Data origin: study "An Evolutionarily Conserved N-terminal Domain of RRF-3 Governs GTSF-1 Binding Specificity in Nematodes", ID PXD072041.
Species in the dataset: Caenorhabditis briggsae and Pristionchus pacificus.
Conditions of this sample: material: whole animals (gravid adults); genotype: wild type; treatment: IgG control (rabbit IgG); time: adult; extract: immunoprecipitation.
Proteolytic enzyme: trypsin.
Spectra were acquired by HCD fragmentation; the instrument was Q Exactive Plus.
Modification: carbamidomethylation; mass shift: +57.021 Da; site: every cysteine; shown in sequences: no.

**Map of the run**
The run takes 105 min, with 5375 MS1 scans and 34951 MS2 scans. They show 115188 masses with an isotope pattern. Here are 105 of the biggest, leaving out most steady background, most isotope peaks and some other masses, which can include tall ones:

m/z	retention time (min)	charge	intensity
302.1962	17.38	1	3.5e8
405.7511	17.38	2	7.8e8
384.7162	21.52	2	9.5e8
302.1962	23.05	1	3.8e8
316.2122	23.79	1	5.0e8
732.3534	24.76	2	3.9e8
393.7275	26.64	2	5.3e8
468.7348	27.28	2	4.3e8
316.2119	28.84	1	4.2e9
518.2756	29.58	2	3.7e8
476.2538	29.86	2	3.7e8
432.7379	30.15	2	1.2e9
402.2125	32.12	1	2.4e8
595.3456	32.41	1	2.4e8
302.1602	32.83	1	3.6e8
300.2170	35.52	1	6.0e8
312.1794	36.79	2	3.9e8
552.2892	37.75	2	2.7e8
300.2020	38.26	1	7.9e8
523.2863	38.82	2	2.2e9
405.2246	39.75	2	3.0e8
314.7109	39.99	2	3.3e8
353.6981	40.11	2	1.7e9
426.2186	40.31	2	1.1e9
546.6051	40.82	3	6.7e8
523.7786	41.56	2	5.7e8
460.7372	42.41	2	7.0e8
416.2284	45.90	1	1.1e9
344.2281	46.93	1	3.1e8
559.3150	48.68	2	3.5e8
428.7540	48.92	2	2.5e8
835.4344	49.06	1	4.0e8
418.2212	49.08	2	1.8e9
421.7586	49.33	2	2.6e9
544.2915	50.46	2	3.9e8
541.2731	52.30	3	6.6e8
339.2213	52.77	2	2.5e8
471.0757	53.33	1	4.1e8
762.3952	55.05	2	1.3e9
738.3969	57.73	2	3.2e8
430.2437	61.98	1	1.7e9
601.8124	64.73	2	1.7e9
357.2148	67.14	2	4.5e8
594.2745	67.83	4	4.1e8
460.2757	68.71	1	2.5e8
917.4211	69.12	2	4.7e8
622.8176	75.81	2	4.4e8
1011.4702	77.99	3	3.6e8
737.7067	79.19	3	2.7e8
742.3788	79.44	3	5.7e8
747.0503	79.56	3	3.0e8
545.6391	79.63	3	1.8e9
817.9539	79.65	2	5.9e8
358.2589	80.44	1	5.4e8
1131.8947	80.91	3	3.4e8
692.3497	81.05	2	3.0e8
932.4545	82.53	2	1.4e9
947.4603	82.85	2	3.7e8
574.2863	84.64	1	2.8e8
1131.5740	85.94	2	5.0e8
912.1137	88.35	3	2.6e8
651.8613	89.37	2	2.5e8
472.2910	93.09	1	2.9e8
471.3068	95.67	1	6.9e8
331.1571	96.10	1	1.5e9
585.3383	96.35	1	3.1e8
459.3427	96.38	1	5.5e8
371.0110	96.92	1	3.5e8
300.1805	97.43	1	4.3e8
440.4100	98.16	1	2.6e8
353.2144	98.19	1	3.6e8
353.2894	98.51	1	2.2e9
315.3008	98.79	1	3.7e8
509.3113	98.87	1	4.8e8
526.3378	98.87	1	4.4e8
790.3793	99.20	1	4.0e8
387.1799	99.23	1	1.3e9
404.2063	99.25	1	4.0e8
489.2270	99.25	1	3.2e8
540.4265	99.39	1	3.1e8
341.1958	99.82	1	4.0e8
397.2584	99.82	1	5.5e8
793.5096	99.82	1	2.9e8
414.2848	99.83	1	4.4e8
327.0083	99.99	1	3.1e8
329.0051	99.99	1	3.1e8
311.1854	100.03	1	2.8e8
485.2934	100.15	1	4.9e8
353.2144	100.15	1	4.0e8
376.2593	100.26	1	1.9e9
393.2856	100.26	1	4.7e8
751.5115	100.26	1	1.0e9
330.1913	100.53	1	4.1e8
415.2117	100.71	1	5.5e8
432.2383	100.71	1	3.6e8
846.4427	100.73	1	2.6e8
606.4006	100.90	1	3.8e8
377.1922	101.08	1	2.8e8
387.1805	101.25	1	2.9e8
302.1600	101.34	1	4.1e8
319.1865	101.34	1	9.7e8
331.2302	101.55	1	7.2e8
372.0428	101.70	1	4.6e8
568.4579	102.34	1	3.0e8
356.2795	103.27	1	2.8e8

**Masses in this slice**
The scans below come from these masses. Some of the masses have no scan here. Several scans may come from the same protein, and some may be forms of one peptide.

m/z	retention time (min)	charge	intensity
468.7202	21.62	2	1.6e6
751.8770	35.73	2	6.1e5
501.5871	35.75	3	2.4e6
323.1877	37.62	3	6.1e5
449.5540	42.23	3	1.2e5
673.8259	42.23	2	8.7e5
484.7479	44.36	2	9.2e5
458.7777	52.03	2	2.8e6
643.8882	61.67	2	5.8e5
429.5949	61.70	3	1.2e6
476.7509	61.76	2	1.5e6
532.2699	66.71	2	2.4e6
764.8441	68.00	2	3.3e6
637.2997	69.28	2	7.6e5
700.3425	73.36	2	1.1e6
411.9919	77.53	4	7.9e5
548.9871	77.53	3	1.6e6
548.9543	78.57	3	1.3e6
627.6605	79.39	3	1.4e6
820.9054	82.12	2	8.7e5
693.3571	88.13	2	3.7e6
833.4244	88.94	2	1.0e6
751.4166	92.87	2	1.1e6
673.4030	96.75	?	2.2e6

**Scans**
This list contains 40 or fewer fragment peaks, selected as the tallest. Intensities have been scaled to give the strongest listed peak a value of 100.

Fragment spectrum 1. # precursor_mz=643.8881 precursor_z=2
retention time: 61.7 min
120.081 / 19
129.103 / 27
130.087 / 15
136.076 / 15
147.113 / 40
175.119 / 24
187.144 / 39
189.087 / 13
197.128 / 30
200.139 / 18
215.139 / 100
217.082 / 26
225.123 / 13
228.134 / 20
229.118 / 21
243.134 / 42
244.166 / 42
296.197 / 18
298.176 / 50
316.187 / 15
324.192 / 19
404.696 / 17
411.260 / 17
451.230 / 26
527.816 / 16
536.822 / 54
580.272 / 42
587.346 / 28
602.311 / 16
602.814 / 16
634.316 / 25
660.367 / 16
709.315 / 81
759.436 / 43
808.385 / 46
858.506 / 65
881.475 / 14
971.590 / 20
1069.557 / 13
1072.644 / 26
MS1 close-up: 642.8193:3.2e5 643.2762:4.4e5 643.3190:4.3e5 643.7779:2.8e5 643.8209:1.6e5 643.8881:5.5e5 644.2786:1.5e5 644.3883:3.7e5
Peak labels: y(1) 147.113 | y(5) 660.367 | y(6) 759.436 | y(7) 858.506 | y(8) 971.590 | y(9) 1072.644 | y(9)++ 536.822 | y(10)++ 587.346 | b(2) 215.139 | b(3) 316.187 | y(1)-H2O 129.103 | y(1)-NH3 130.087 | y(9)-H2O++ 527.816 | b(2)-H2O 197.128 | b(3)-H2O 298.176 | b(4)-H2O 411.260 | a(2) 187.144 | int. LE-H2O 225.123 | int. LE 243.134
Top candidate: LTTIVVDRLEK (99%)

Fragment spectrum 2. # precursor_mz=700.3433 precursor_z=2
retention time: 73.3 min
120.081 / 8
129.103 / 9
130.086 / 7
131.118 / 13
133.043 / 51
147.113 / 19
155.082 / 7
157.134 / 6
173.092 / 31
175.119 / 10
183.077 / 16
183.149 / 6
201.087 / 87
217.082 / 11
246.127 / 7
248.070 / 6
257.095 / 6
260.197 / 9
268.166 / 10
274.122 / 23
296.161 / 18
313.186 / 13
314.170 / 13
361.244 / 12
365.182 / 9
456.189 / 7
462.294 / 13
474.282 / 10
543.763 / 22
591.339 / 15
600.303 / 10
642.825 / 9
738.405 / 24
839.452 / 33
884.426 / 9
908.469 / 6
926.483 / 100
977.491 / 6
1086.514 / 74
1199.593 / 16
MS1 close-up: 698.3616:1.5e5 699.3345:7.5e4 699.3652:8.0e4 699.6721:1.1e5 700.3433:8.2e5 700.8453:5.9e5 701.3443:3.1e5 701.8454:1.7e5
Peak labels: y(1) 147.113 | y(2) 260.197 | y(3) 361.244 | y(4) 462.294 | y(5) 591.339 | y(6) 738.405 | y(7) 839.452 | y(8) 926.483 | y(9) 1086.514 | y(9)++ 543.763 | y(10) 1199.593 | y(10)++ 600.303 | b(2) 201.087 | b(3) 314.170 | y(1)-H2O 129.103 | y(1)-NH3 130.086 | y(8)-H2O 908.469 | b(2)-H2O 183.077 | b(3)-H2O 296.161 | b(4)-H2O 456.189 | a(2) 173.092 | int. LC-CO 246.127 | int. CS 248.070 | int. LC 274.122 | immonium F 120.081 | immonium C(cam) 133.043
Top candidate: EALCSTFETTLK (99%)

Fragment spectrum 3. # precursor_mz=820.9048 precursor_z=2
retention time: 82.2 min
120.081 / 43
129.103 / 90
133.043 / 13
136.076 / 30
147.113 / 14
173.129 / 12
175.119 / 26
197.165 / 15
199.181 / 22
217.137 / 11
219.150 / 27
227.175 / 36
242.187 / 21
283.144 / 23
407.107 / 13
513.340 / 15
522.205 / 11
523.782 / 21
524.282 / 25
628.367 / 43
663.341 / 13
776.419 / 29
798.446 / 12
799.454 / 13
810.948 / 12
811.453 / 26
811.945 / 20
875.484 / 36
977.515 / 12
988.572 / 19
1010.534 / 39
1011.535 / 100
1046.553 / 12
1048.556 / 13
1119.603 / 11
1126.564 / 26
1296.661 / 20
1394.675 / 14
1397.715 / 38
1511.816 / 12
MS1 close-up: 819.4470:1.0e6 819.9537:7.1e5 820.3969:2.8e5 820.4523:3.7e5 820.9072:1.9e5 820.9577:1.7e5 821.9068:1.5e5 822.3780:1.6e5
Peak labels: y(1) 147.113 | y(8) 776.419 | y(9) 875.484 | y(10) 988.572 | y(11) 1119.603 | y(13) 1394.675 | b(4) 522.205 | y(1)-H2O 129.103 | a(2) 219.150 | int. CDM 407.107 | immonium F 120.081 | immonium C(cam) 133.043
Top candidate: FVCDMIVSGSIVDAK (90%)

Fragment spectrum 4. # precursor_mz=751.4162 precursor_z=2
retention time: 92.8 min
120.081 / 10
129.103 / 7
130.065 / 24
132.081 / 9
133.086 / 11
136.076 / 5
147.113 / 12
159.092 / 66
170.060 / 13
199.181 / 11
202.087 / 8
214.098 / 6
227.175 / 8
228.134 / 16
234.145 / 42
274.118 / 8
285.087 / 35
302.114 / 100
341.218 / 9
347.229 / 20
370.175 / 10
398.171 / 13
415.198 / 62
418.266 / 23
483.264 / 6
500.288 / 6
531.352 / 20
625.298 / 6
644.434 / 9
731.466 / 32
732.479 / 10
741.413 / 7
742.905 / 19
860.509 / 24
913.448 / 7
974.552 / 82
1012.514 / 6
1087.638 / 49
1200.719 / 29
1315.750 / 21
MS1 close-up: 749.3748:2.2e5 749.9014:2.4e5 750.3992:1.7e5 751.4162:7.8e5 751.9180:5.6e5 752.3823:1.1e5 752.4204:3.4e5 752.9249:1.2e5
Peak labels: y(1) 147.113 | y(2) 234.145 | y(3) 347.229 | y(4) 418.266 | y(5) 531.352 | y(6) 644.434 | y(7) 731.466 | y(8) 860.509 | y(9) 974.552 | y(10) 1087.638 | y(11) 1200.719 | y(12) 1315.750 | b(2) 302.114 | b(3) 415.198 | y(1)-H2O 129.103 | b(5)-NH3 625.298 | a(2) 274.118 | p-NH3++ 742.905 | int. LL-CO 199.181 | int. LL 227.175 | int. LN 228.134 | int. LLN 341.218 | immonium W 159.092
Top candidate: WDLLNESILALSK (99%)

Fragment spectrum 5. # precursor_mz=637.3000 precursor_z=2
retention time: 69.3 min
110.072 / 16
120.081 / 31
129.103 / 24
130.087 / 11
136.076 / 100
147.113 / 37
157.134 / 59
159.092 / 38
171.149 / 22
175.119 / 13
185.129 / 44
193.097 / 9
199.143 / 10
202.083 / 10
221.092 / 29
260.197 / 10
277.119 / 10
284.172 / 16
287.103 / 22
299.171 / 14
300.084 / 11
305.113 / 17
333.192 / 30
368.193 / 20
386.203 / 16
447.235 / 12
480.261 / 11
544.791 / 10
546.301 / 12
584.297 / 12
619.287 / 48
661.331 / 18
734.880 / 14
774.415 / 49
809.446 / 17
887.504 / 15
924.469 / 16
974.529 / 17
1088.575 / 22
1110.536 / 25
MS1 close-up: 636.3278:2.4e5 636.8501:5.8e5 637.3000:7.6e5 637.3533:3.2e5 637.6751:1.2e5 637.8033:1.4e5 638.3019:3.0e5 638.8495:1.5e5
Peak labels: y(1) 147.113 | y(2) 260.197 | y(7) 809.446 | y(8) 924.469 | y(10) 1110.536 | b(2) 221.092 | y(1)-H2O 129.103 | y(1)-NH3 130.087 | a(2) 193.097 | immonium F 120.081 | immonium Y 136.076
Top candidate: YGEDSTDFVLK (99%)

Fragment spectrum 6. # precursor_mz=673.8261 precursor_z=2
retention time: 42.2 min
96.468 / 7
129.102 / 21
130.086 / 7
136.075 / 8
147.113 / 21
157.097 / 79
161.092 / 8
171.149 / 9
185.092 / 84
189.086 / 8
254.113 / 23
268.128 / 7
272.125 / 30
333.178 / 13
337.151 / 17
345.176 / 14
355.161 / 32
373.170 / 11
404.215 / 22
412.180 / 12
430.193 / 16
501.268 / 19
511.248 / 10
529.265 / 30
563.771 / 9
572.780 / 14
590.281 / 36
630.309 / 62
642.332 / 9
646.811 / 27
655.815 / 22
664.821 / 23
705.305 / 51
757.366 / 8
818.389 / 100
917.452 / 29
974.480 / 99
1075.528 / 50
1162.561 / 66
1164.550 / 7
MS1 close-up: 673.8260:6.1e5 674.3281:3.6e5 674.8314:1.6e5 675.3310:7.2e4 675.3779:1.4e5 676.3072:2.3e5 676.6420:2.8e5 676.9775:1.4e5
Peak labels: y(1) 147.113 | y(3) 333.178 | y(4) 404.215 | y(6) 590.281 | y(7) 705.305 | y(8) 818.389 | y(9) 917.452 | y(10) 974.480 | y(11) 1075.528 | y(12) 1162.561 | y(13)++ 630.309 | b(2) 185.092 | b(3) 272.125 | b(4) 373.170 | b(5) 430.193 | b(6) 529.265 | b(8) 757.366 | y(1)-H2O 129.102 | y(1)-NH3 130.086 | y(12)-H2O++ 572.780 | b(3)-H2O 254.113 | b(4)-H2O 355.161 | b(5)-H2O 412.180 | b(6)-H2O 511.248 | a(2) 157.097 | a(4) 345.176 | a(6) 501.268 | p-H2O++ 664.821 | int. ST-CO 161.092 | int. ST 189.086
Top candidate: SPSTGVLDGEAGEK (99%)

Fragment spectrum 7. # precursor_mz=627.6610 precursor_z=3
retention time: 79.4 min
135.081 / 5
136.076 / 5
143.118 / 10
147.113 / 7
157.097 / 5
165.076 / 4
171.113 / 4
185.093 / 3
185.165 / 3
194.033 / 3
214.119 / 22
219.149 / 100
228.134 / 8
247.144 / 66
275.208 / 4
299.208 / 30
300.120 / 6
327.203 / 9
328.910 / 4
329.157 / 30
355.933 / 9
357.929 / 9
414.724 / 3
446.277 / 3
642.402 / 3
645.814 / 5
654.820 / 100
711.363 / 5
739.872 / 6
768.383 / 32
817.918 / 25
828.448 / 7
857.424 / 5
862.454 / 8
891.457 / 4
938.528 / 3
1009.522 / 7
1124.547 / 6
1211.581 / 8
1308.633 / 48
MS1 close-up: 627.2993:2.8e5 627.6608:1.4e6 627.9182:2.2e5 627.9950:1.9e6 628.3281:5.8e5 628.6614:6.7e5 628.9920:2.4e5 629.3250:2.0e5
Peak labels: y(1) 147.113 | y(2) 275.208 | y(7) 862.454 | y(8) 1009.522 | y(9) 1124.547 | y(10) 1211.581 | y(11) 1308.633 | y(11)++ 654.820 | y(12)++ 711.363 | y(13)++ 739.872 | y(14)++ 768.383 | y(15)++ 817.918 | y(16)++ 891.457 | b(2) 247.144 | y(11)-H2O++ 645.814 | a(2) 219.149 | int. GL-CO 143.118 | int. VG 157.097 | int. GL 171.113 | int. PS 185.093 | int. VGG 214.119 | int. GGL 228.134 | int. PSD 300.120 | int. VGGL 327.203
Top candidate: VFVGGLPSDFSEEELKK (99%)

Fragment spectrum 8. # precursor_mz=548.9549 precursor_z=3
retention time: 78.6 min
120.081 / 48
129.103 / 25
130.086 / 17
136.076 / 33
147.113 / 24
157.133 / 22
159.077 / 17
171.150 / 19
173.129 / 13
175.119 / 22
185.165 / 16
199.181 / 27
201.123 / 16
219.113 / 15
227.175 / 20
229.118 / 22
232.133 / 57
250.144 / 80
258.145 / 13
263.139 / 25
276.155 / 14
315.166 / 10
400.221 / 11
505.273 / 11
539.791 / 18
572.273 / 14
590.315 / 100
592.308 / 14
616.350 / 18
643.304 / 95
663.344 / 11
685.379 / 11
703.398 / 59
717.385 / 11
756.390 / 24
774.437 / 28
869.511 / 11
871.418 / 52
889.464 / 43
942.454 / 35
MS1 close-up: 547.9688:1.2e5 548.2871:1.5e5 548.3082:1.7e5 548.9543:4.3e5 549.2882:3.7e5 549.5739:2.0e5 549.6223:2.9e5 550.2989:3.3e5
Peak labels: y(1) 147.113 | y(2) 276.155 | y(5) 590.315 | y(6) 703.398 | y(7) 774.437 | y(8) 889.464 | b(4) 400.221 | b(6) 572.273 | b(7) 643.304 | b(8) 756.390 | b(9) 871.418 | b(10) 942.454 | y(1)-H2O 129.103 | y(1)-NH3 130.086 | y(2)-H2O 258.145 | int. LS-CO 173.129 | int. LS 201.123 | int. LD 229.118 | int. LSN 315.166
Top candidate: KGDVN[+0.9840]GALDALSNLEK (95%)

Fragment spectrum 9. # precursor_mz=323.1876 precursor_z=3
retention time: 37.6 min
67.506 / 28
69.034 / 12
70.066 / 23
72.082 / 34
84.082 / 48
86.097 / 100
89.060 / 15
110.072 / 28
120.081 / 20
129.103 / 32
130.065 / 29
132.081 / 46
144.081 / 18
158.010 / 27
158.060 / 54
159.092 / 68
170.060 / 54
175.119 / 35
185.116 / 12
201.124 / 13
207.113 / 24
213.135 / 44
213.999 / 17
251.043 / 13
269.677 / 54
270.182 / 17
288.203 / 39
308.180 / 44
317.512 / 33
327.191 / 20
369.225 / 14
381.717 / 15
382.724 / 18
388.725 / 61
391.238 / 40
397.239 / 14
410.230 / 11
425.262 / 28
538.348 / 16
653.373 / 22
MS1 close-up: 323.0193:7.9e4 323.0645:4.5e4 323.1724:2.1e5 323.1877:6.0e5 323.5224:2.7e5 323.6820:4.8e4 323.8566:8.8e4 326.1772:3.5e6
Peak labels: y(1) 175.119 | y(2) 288.203 | y(3) 425.262 | y(3)++ 213.135 | y(4) 538.348 | y(4)++ 269.677 | y(5) 653.373 | y(5)++ 327.191 | y(6)++ 391.238 | y(6)-NH3++ 382.724 | p-NH3+++ 317.512 | immonium K-NH3 84.082 | immonium L/I 86.097 | immonium H 110.072 | immonium W 159.092
Top candidate: WKDLHIR (99%)

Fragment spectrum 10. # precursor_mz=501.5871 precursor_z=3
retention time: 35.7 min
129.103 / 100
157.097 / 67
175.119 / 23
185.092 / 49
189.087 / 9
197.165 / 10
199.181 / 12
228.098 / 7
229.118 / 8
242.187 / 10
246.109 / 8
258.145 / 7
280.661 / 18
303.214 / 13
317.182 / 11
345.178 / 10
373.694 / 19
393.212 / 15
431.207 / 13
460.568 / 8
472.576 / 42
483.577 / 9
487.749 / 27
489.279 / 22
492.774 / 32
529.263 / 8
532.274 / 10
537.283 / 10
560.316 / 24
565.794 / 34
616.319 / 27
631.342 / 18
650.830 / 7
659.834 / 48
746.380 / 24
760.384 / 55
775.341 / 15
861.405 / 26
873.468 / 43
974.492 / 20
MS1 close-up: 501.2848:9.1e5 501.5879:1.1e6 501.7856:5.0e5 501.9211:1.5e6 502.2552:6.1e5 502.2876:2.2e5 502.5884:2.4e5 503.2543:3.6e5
Relative to scan 6, this peptide measures about 156.10 Da heavier. Recurring here: scan 6's b(2) and b(6). Shifted by that mass: scan 6's y(1) to 303.214 (y(2) here), y(3) to 489.279 (y(4) here), y(4) to 560.316 (y(5) here), y(6) to 746.380 (y(7) here), y(7) to 861.405 (y(8) here).
Peak labels: y(1) 175.119 | y(2) 303.214 | y(4) 489.279 | y(5) 560.316 | y(5)++ 280.661 | y(7) 746.380 | y(7)++ 373.694 | y(8) 861.405 | y(8)++ 431.207 | y(9) 974.492 | y(9)++ 487.749 | y(10)++ 537.283 | y(11)++ 565.794 | y(12)++ 616.319 | y(13)++ 659.834 | y(14)+++ 472.576 | b(2) 185.092 | b(6) 529.263 | y(13)-H2O++ 650.830 | a(2) 157.097 | int. ST 189.087 | int. STG-H2O 228.098 | int. LD 229.118 | int. STG 246.109 | int. EK 258.145 | int. STGV 345.178
Top candidate: SPSTGVLDGEAGEKR (99%)

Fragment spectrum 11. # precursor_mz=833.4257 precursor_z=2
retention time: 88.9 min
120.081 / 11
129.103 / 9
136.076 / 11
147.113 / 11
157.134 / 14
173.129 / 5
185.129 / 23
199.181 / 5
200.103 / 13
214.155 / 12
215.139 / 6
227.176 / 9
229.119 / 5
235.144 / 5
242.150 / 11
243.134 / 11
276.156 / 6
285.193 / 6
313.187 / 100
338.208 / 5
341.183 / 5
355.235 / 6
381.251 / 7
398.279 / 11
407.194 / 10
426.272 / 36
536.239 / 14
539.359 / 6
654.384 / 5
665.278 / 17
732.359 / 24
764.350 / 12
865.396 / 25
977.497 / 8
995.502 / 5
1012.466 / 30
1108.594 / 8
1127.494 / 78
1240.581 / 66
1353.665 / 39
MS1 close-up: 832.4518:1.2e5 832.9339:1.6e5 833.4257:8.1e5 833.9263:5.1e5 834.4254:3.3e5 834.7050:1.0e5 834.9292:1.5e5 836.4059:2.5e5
Peak labels: y(1) 147.113 | y(2) 276.156 | y(3) 407.194 | y(4) 536.239 | y(5) 665.278 | y(6) 764.350 | y(7) 865.396 | y(8) 1012.466 | y(9) 1127.494 | y(10) 1240.581 | y(11) 1353.665 | b(2) 185.129 | b(3) 313.187 | b(4) 426.272 | b(5) 539.359 | b(6) 654.384 | y(1)-H2O 129.103 | y(12)-H2O++ 732.359 | a(2) 157.134 | a(3) 285.193 | a(4) 398.279 | int. LL-CO 199.181 | int. AQ 200.103 | int. QL-CO 214.155 | int. LL 227.176 | int. LD 229.119 | int. QL 242.150 | int. QLL 355.235 | immonium F 120.081
Top candidate: LAQLLDFTVEEMEK (99%)

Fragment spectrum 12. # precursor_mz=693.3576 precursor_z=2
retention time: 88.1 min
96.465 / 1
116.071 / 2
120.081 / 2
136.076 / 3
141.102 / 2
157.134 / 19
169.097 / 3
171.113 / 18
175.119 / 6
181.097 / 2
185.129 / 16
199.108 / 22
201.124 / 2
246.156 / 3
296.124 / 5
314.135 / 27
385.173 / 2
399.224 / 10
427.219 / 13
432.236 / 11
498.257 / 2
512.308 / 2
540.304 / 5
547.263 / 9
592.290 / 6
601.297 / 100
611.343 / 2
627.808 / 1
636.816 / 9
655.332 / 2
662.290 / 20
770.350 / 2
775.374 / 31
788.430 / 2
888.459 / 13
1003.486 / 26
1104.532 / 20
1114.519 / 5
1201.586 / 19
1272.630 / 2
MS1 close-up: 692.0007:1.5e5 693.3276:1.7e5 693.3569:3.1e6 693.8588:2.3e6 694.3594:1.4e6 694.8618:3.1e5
Peak labels: y(1) 175.119 | y(2) 246.156 | y(3) 432.236 | y(4) 547.263 | y(5) 662.290 | y(6) 775.374 | y(7) 888.459 | y(8) 1003.486 | y(9) 1104.532 | y(10) 1201.586 | y(10)++ 601.297 | y(11) 1272.630 | y(11)++ 636.816 | b(2) 185.129 | b(5) 498.257 | b(6) 611.343 | y(10)-H2O++ 592.290 | y(11)-H2O++ 627.808 | a(2) 157.134 | int. AP-CO 141.102 | int. AP 169.097 | int. PT-CO 171.113 | int. PT-H2O 181.097 | int. PT 199.108 | int. PTD-H2O 296.124 | int. PTD 314.135 | int. APTD 385.173 | int. PTDI 427.219 | int. PTDIL 540.304 | int. PTDILD 655.332
Top candidate: IAPTDILDDWAR (99%)

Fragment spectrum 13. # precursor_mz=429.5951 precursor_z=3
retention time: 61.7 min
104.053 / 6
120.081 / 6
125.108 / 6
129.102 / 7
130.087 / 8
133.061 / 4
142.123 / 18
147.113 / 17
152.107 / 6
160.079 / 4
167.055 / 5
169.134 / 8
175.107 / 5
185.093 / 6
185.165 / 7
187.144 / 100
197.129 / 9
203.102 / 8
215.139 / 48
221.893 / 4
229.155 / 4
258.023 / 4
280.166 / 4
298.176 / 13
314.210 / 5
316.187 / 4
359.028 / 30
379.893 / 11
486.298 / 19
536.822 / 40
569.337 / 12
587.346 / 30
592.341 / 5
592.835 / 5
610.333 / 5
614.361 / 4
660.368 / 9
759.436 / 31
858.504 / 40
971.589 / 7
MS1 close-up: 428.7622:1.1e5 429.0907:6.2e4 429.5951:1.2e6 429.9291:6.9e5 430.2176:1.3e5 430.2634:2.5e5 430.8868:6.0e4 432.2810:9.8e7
The same neutral mass as scan 1, in a different charge state and at about the same time. Recurring here: scan 1's b(3), y(1), y(5), y(6), y(7), y(8), y(9)++ and y(10)++.
Peak labels: y(1) 147.113 | y(5) 660.368 | y(6) 759.436 | y(7) 858.504 | y(8) 971.589 | y(8)++ 486.298 | y(9)++ 536.822 | y(10)++ 587.346 | b(2) 215.139 | b(3) 316.187 | y(1)-H2O 129.102 | y(1)-NH3 130.087 | b(2)-H2O 197.129 | b(3)-H2O 298.176 | a(2) 187.144 | int. TT-CO 175.107 | int. TT-H2O 185.093 | int. TT 203.102 | int. TIV 314.210
Top candidate: LTTIVVDRLEK (99%)

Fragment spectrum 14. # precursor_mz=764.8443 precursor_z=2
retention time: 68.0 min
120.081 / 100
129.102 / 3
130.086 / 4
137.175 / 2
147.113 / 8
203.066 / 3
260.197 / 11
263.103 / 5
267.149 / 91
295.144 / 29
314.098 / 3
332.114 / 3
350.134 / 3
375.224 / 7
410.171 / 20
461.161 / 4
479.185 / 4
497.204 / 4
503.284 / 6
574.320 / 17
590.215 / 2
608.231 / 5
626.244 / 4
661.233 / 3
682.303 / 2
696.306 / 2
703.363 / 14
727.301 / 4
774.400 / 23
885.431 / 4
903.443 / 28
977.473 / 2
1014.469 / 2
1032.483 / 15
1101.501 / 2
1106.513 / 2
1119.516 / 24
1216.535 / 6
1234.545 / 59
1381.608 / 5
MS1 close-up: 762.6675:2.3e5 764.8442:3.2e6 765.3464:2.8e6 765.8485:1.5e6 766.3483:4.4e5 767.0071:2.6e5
Peak labels: y(1) 147.113 | y(2) 260.197 | y(3) 375.224 | y(4) 503.284 | y(5) 574.320 | y(6) 703.363 | y(7) 774.400 | y(8) 903.443 | y(9) 1032.483 | y(10) 1119.516 | y(11) 1234.545 | y(12) 1381.608 | b(2) 295.144 | b(3) 410.171 | b(4) 497.204 | b(5) 626.244 | y(1)-H2O 129.102 | y(1)-NH3 130.086 | y(8)-H2O 885.431 | y(9)-H2O 1014.469 | y(10)-H2O 1101.501 | y(11)-H2O 1216.535 | y(12)-H2O++ 682.303 | b(5)-H2O 608.231 | a(2) 267.149 | int. DS 203.066 | int. FD 263.103 | int. FDS 350.134 | immonium F 120.081
Top candidate: FFDSEEAEAQDLK (99%)

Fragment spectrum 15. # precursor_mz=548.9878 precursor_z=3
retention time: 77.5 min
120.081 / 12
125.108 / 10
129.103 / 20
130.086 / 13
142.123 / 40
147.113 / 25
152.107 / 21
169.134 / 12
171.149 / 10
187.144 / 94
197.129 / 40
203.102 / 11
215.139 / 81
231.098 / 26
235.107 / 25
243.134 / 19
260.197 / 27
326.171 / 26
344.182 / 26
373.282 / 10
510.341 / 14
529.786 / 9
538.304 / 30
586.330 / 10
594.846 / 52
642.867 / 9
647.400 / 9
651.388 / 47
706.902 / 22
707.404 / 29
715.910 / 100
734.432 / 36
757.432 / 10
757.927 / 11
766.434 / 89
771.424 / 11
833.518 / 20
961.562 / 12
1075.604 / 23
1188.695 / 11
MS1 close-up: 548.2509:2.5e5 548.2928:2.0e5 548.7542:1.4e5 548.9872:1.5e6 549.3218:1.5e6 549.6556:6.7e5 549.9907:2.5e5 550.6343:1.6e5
Peak labels: y(1) 147.113 | y(2) 260.197 | y(3) 373.282 | y(3)++ 187.144 | y(4) 510.341 | y(5) 647.400 | y(6) 734.432 | y(8) 961.562 | y(9) 1075.604 | y(9)++ 538.304 | y(10) 1188.695 | y(10)++ 594.846 | y(11)++ 651.388 | y(12)++ 715.910 | y(13)++ 766.434 | b(2) 215.139 | b(3) 344.182 | y(1)-H2O 129.103 | y(1)-NH3 130.086 | y(9)-NH3++ 529.786 | y(10)-NH3++ 586.330 | y(12)-H2O++ 706.902 | y(12)-NH3++ 707.404 | y(13)-H2O++ 757.432 | y(13)-NH3++ 757.927 | b(2)-H2O 197.129 | b(3)-H2O 326.171 | int. TE-CO 203.102 | int. TE 231.098 | int. EI 243.134
Top candidate: LTEILNQVSHHILK (99%)

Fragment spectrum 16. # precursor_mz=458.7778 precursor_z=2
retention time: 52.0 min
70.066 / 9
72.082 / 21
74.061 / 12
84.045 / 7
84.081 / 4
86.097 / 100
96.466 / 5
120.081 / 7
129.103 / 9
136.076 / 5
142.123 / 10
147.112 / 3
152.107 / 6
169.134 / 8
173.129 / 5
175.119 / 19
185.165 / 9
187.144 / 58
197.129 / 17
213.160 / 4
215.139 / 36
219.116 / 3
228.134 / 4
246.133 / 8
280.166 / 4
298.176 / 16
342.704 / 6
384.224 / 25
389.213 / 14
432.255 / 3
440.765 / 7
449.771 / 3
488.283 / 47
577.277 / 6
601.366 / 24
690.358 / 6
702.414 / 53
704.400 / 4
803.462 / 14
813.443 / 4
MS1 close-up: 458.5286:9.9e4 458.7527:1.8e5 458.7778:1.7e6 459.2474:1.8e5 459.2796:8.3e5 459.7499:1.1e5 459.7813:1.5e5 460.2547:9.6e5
Against scan 1, this peptide measures about 370.22 Da lighter. Shared peaks include that scan's b(2). Moved by the same mass: scan 1's y(6) to 389.213 (y(3) here), y(7) to 488.283 (y(4) here), y(8) to 601.366 (y(5) here), y(9) to 702.414 (y(6) here).
Peak labels: y(1) 175.119 | y(3) 389.213 | y(4) 488.283 | y(5) 601.366 | y(6) 702.414 | y(7) 803.462 | b(2) 215.139 | y(6)-H2O++ 342.704 | b(2)-H2O 197.129 | b(3)-H2O 298.176 | a(2) 187.144 | p-H2O++ 449.771 | int. IV-CO 185.165 | int. IV 213.160 | immonium V 72.082 | immonium T 74.061 | immonium L/I 86.097
Top candidate: LTTIVVDR (99%)

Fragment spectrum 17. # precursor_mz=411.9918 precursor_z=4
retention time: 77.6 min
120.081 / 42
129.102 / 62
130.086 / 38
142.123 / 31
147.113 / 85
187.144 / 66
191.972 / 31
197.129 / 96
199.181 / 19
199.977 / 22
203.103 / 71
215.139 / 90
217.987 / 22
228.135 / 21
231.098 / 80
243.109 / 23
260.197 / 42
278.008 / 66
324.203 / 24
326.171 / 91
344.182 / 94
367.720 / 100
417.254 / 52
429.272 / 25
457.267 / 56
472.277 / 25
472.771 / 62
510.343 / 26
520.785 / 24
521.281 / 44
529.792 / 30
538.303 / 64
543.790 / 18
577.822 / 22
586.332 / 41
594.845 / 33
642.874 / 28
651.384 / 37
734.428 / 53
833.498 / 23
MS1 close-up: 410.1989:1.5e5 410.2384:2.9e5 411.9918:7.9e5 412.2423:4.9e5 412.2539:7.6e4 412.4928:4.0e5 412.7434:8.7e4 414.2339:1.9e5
The same neutral mass as scan 15, at another charge and at about the same time. Recurring here: scan 15's y(1), y(2), y(3)++, y(4), y(6), y(9)++, y(10)++ and y(11)++.
Peak labels: y(1) 147.113 | y(2) 260.197 | y(3)++ 187.144 | y(4) 510.343 | y(5)++ 324.203 | y(6) 734.428 | y(6)++ 367.720 | y(7) 833.498 | y(7)++ 417.254 | y(9)++ 538.303 | y(10)++ 594.845 | y(11)++ 651.384 | b(2) 215.139 | b(3) 344.182 | b(4) 457.267 | y(1)-H2O 129.102 | y(1)-NH3 130.086 | y(8)-H2O++ 472.277 | y(8)-NH3++ 472.771 | y(9)-NH3++ 529.792 | y(10)-NH3++ 586.332 | y(11)-NH3++ 642.874 | b(2)-H2O 197.129 | b(3)-H2O 326.171 | a(4) 429.272 | int. TE-CO 203.103 | int. LN 228.135 | int. TE 231.098 | int. NQ 243.109
Top candidate: LTEILNQVSHHILK (99%)

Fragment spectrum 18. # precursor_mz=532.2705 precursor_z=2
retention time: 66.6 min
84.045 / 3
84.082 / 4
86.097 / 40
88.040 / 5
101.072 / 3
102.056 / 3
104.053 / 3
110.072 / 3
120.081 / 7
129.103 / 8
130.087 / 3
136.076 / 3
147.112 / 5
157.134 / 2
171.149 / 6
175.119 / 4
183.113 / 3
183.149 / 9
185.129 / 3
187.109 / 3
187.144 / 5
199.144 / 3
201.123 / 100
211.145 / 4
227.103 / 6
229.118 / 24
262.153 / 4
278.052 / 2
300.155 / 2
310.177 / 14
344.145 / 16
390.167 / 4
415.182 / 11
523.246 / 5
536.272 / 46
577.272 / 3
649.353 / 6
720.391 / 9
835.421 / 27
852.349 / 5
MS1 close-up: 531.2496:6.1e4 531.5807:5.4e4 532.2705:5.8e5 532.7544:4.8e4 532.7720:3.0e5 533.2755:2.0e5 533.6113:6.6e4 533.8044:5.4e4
Peak labels: y(1) 147.112 | y(2) 310.177 | y(4) 536.272 | y(5) 649.353 | y(6) 720.391 | y(7) 835.421 | b(2) 229.118 | b(3) 344.145 | b(4) 415.182 | y(1)-H2O 129.103 | y(1)-NH3 130.087 | a(1) 88.040 | a(2) 201.123 | int. AI-CO 157.134 | int. IP-CO 183.149 | int. AI 185.129 | int. IP 211.145 | int. PE 227.103 | int. LDA 300.155 | int. PEY 390.167 | immonium E-H2O 84.045 | immonium K-NH3 84.082 | immonium L/I 86.097 | immonium E 102.056 | immonium Y 136.076
Top candidate: DLDAIPEYK (99%)

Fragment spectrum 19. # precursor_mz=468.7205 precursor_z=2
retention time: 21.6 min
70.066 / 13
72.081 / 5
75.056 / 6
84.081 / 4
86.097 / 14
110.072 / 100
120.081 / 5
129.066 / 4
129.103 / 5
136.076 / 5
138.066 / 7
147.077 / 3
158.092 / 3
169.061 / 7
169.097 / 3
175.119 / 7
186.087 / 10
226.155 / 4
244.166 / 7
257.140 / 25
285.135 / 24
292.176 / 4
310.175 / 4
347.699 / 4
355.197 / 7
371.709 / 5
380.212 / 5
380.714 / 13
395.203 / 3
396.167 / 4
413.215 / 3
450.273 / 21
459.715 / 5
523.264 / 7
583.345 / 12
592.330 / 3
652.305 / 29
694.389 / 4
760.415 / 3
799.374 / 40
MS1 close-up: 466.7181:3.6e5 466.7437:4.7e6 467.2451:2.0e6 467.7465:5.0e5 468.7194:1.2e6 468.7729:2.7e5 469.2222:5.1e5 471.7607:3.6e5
Peak labels: y(1) 175.119 | y(3) 395.203 | y(4) 523.264 | y(5) 652.305 | y(6) 799.374 | b(2) 285.135 | y(1)-NH3 158.092 | b(3)-H2O 396.167 | a(2) 257.140 | p-H2O++ 459.715 | immonium H 110.072 | immonium F 120.081 | immonium Y 136.076
Top candidate: HFEQYGR (99%)

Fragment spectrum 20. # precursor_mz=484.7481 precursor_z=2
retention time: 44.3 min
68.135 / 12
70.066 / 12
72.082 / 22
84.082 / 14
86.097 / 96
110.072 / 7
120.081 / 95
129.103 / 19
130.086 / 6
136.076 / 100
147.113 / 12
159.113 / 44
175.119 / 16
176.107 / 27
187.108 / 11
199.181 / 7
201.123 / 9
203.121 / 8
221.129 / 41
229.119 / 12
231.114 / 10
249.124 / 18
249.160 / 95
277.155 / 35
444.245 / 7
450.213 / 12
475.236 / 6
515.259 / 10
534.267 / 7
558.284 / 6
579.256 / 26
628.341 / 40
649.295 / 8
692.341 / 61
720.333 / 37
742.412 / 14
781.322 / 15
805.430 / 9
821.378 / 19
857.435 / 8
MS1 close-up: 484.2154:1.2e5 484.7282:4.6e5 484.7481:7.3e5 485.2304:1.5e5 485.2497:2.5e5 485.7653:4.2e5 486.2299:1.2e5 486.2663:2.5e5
Peak labels: y(1) 175.119 | y(3) 450.213 | y(4) 579.256 | y(5) 692.341 | y(6) 805.430 | b(2) 277.155 | y(4)-CH4SO 515.259 | y(5)-CH4SO 628.341 | a(2) 249.160 | immonium L/I 86.097 | immonium Y 136.076
Top candidate: YLLEQM[+15.9949]R (99%)

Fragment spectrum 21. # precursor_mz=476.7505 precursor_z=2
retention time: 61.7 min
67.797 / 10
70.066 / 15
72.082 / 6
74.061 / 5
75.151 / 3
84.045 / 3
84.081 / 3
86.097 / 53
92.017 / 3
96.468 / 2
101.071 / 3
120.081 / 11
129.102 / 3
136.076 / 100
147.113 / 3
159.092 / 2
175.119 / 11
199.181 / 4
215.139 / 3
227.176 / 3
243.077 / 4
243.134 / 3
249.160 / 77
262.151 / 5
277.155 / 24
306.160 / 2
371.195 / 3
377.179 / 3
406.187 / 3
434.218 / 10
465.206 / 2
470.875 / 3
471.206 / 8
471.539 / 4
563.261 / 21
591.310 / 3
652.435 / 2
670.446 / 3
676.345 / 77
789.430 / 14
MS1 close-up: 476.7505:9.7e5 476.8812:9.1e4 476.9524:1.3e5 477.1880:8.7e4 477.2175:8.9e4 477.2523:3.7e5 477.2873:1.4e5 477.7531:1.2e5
Compared with scan 20, the neutral mass is about 16.00 Da lighter. Shared peaks include that scan's b(2) and y(1). Shifted by that mass: scan 20's y(3) to 434.218, y(4) to 563.261, y(5) to 676.345, y(6) to 789.430.
Peak labels: y(1) 175.119 | y(2) 306.160 | y(3) 434.218 | y(4) 563.261 | y(5) 676.345 | y(6) 789.430 | b(2) 277.155 | a(2) 249.160 | int. LL-CO 199.181 | int. LE-CO 215.139 | int. LL 227.176 | int. LE 243.134 | int. LEQ 371.195 | immonium E-H2O 84.045 | immonium L/I 86.097 | immonium Q 101.071 | immonium Y 136.076
Top candidate: YLLEQMR (99%)

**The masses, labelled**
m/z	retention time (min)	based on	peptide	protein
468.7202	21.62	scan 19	HFEQYGR	E3 ubiquitin-protein ligase (A0A2A6CB22)
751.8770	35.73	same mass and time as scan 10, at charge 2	SPSTGVLDGEAGEKR	PCI domain-containing protein (A0A8R1Z714)
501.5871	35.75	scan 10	SPSTGVLDGEAGEKR	PCI domain-containing protein (A0A8R1Z714)
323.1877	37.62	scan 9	WKDLHIR	PCI domain-containing protein (A0A8R1Z714)
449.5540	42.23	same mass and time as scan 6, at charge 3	SPSTGVLDGEAGEK	PCI domain-containing protein (A0A8R1Z714)
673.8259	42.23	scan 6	SPSTGVLDGEAGEK	PCI domain-containing protein (A0A8R1Z714)
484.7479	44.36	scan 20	YLLEQM[+15.9949]R	PCI domain-containing protein (A0A8R1Z714)
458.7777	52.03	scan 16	LTTIVVDR	PCI domain-containing protein (A0A8R1Z714)
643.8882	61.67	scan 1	LTTIVVDRLEK	PCI domain-containing protein (A0A8R1Z714)
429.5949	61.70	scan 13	LTTIVVDRLEK	PCI domain-containing protein (A0A8R1Z714)
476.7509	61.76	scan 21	YLLEQMR	PCI domain-containing protein (A0A8R1Z714)
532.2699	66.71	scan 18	DLDAIPEYK	PCI domain-containing protein (A0A8R1Z714)
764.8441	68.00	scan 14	FFDSEEAEAQDLK	PCI domain-containing protein (A0A8R1Z714)
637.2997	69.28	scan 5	YGEDSTDFVLK	Mrp-6 (A0A2A6B524)
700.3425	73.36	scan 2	EALCSTFETTLK	PCI domain-containing protein (A0A8R1Z714)
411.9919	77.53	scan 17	LTEILNQVSHHILK	PCI domain-containing protein (A0A8R1Z714)
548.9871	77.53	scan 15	LTEILNQVSHHILK	PCI domain-containing protein (A0A8R1Z714)
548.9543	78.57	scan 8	KGDVN[+0.9840]GALDALSNLEK	PCI domain-containing protein (A0A8R1Z714)
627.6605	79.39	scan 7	VFVGGLPSDFSEEELKK	E3 ubiquitin-protein ligase (A0A2A6CB22)
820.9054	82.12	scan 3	FVCDMIVSGSIVDAK	PCI domain-containing protein (A0A8R1Z714)
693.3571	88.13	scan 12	IAPTDILDDWAR	PCI domain-containing protein (A0A8R1Z714)
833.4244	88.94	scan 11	LAQLLDFTVEEMEK	PCI domain-containing protein (A0A8R1Z714)
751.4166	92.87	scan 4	WDLLNESILALSK	PCI domain-containing protein (A0A8R1Z714)
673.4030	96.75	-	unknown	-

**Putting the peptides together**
- Scans 1, 2, 3, 4, 6, 8, 9, 10, 11, 12, 13, 14, 15, 16, 17, 18, 20 and 21: 15 peptides of PCI domain-containing protein (WBGene00304257, A0A8R1Z714, Pristionchus pacificus). These scans cover residues 140-155, 183-195, 248-258, 288-294, 316-328, 373-381, 397-408, 414-435, 456-484, 498-509 and 514-527 of its 539 residues.
- Scans 7 and 19: 2 peptides of E3 ubiquitin-protein ligase (WBGene00276945, A0A2A6CB22, Pristionchus pacificus). These scans cover residues 729-752 of its 907 residues.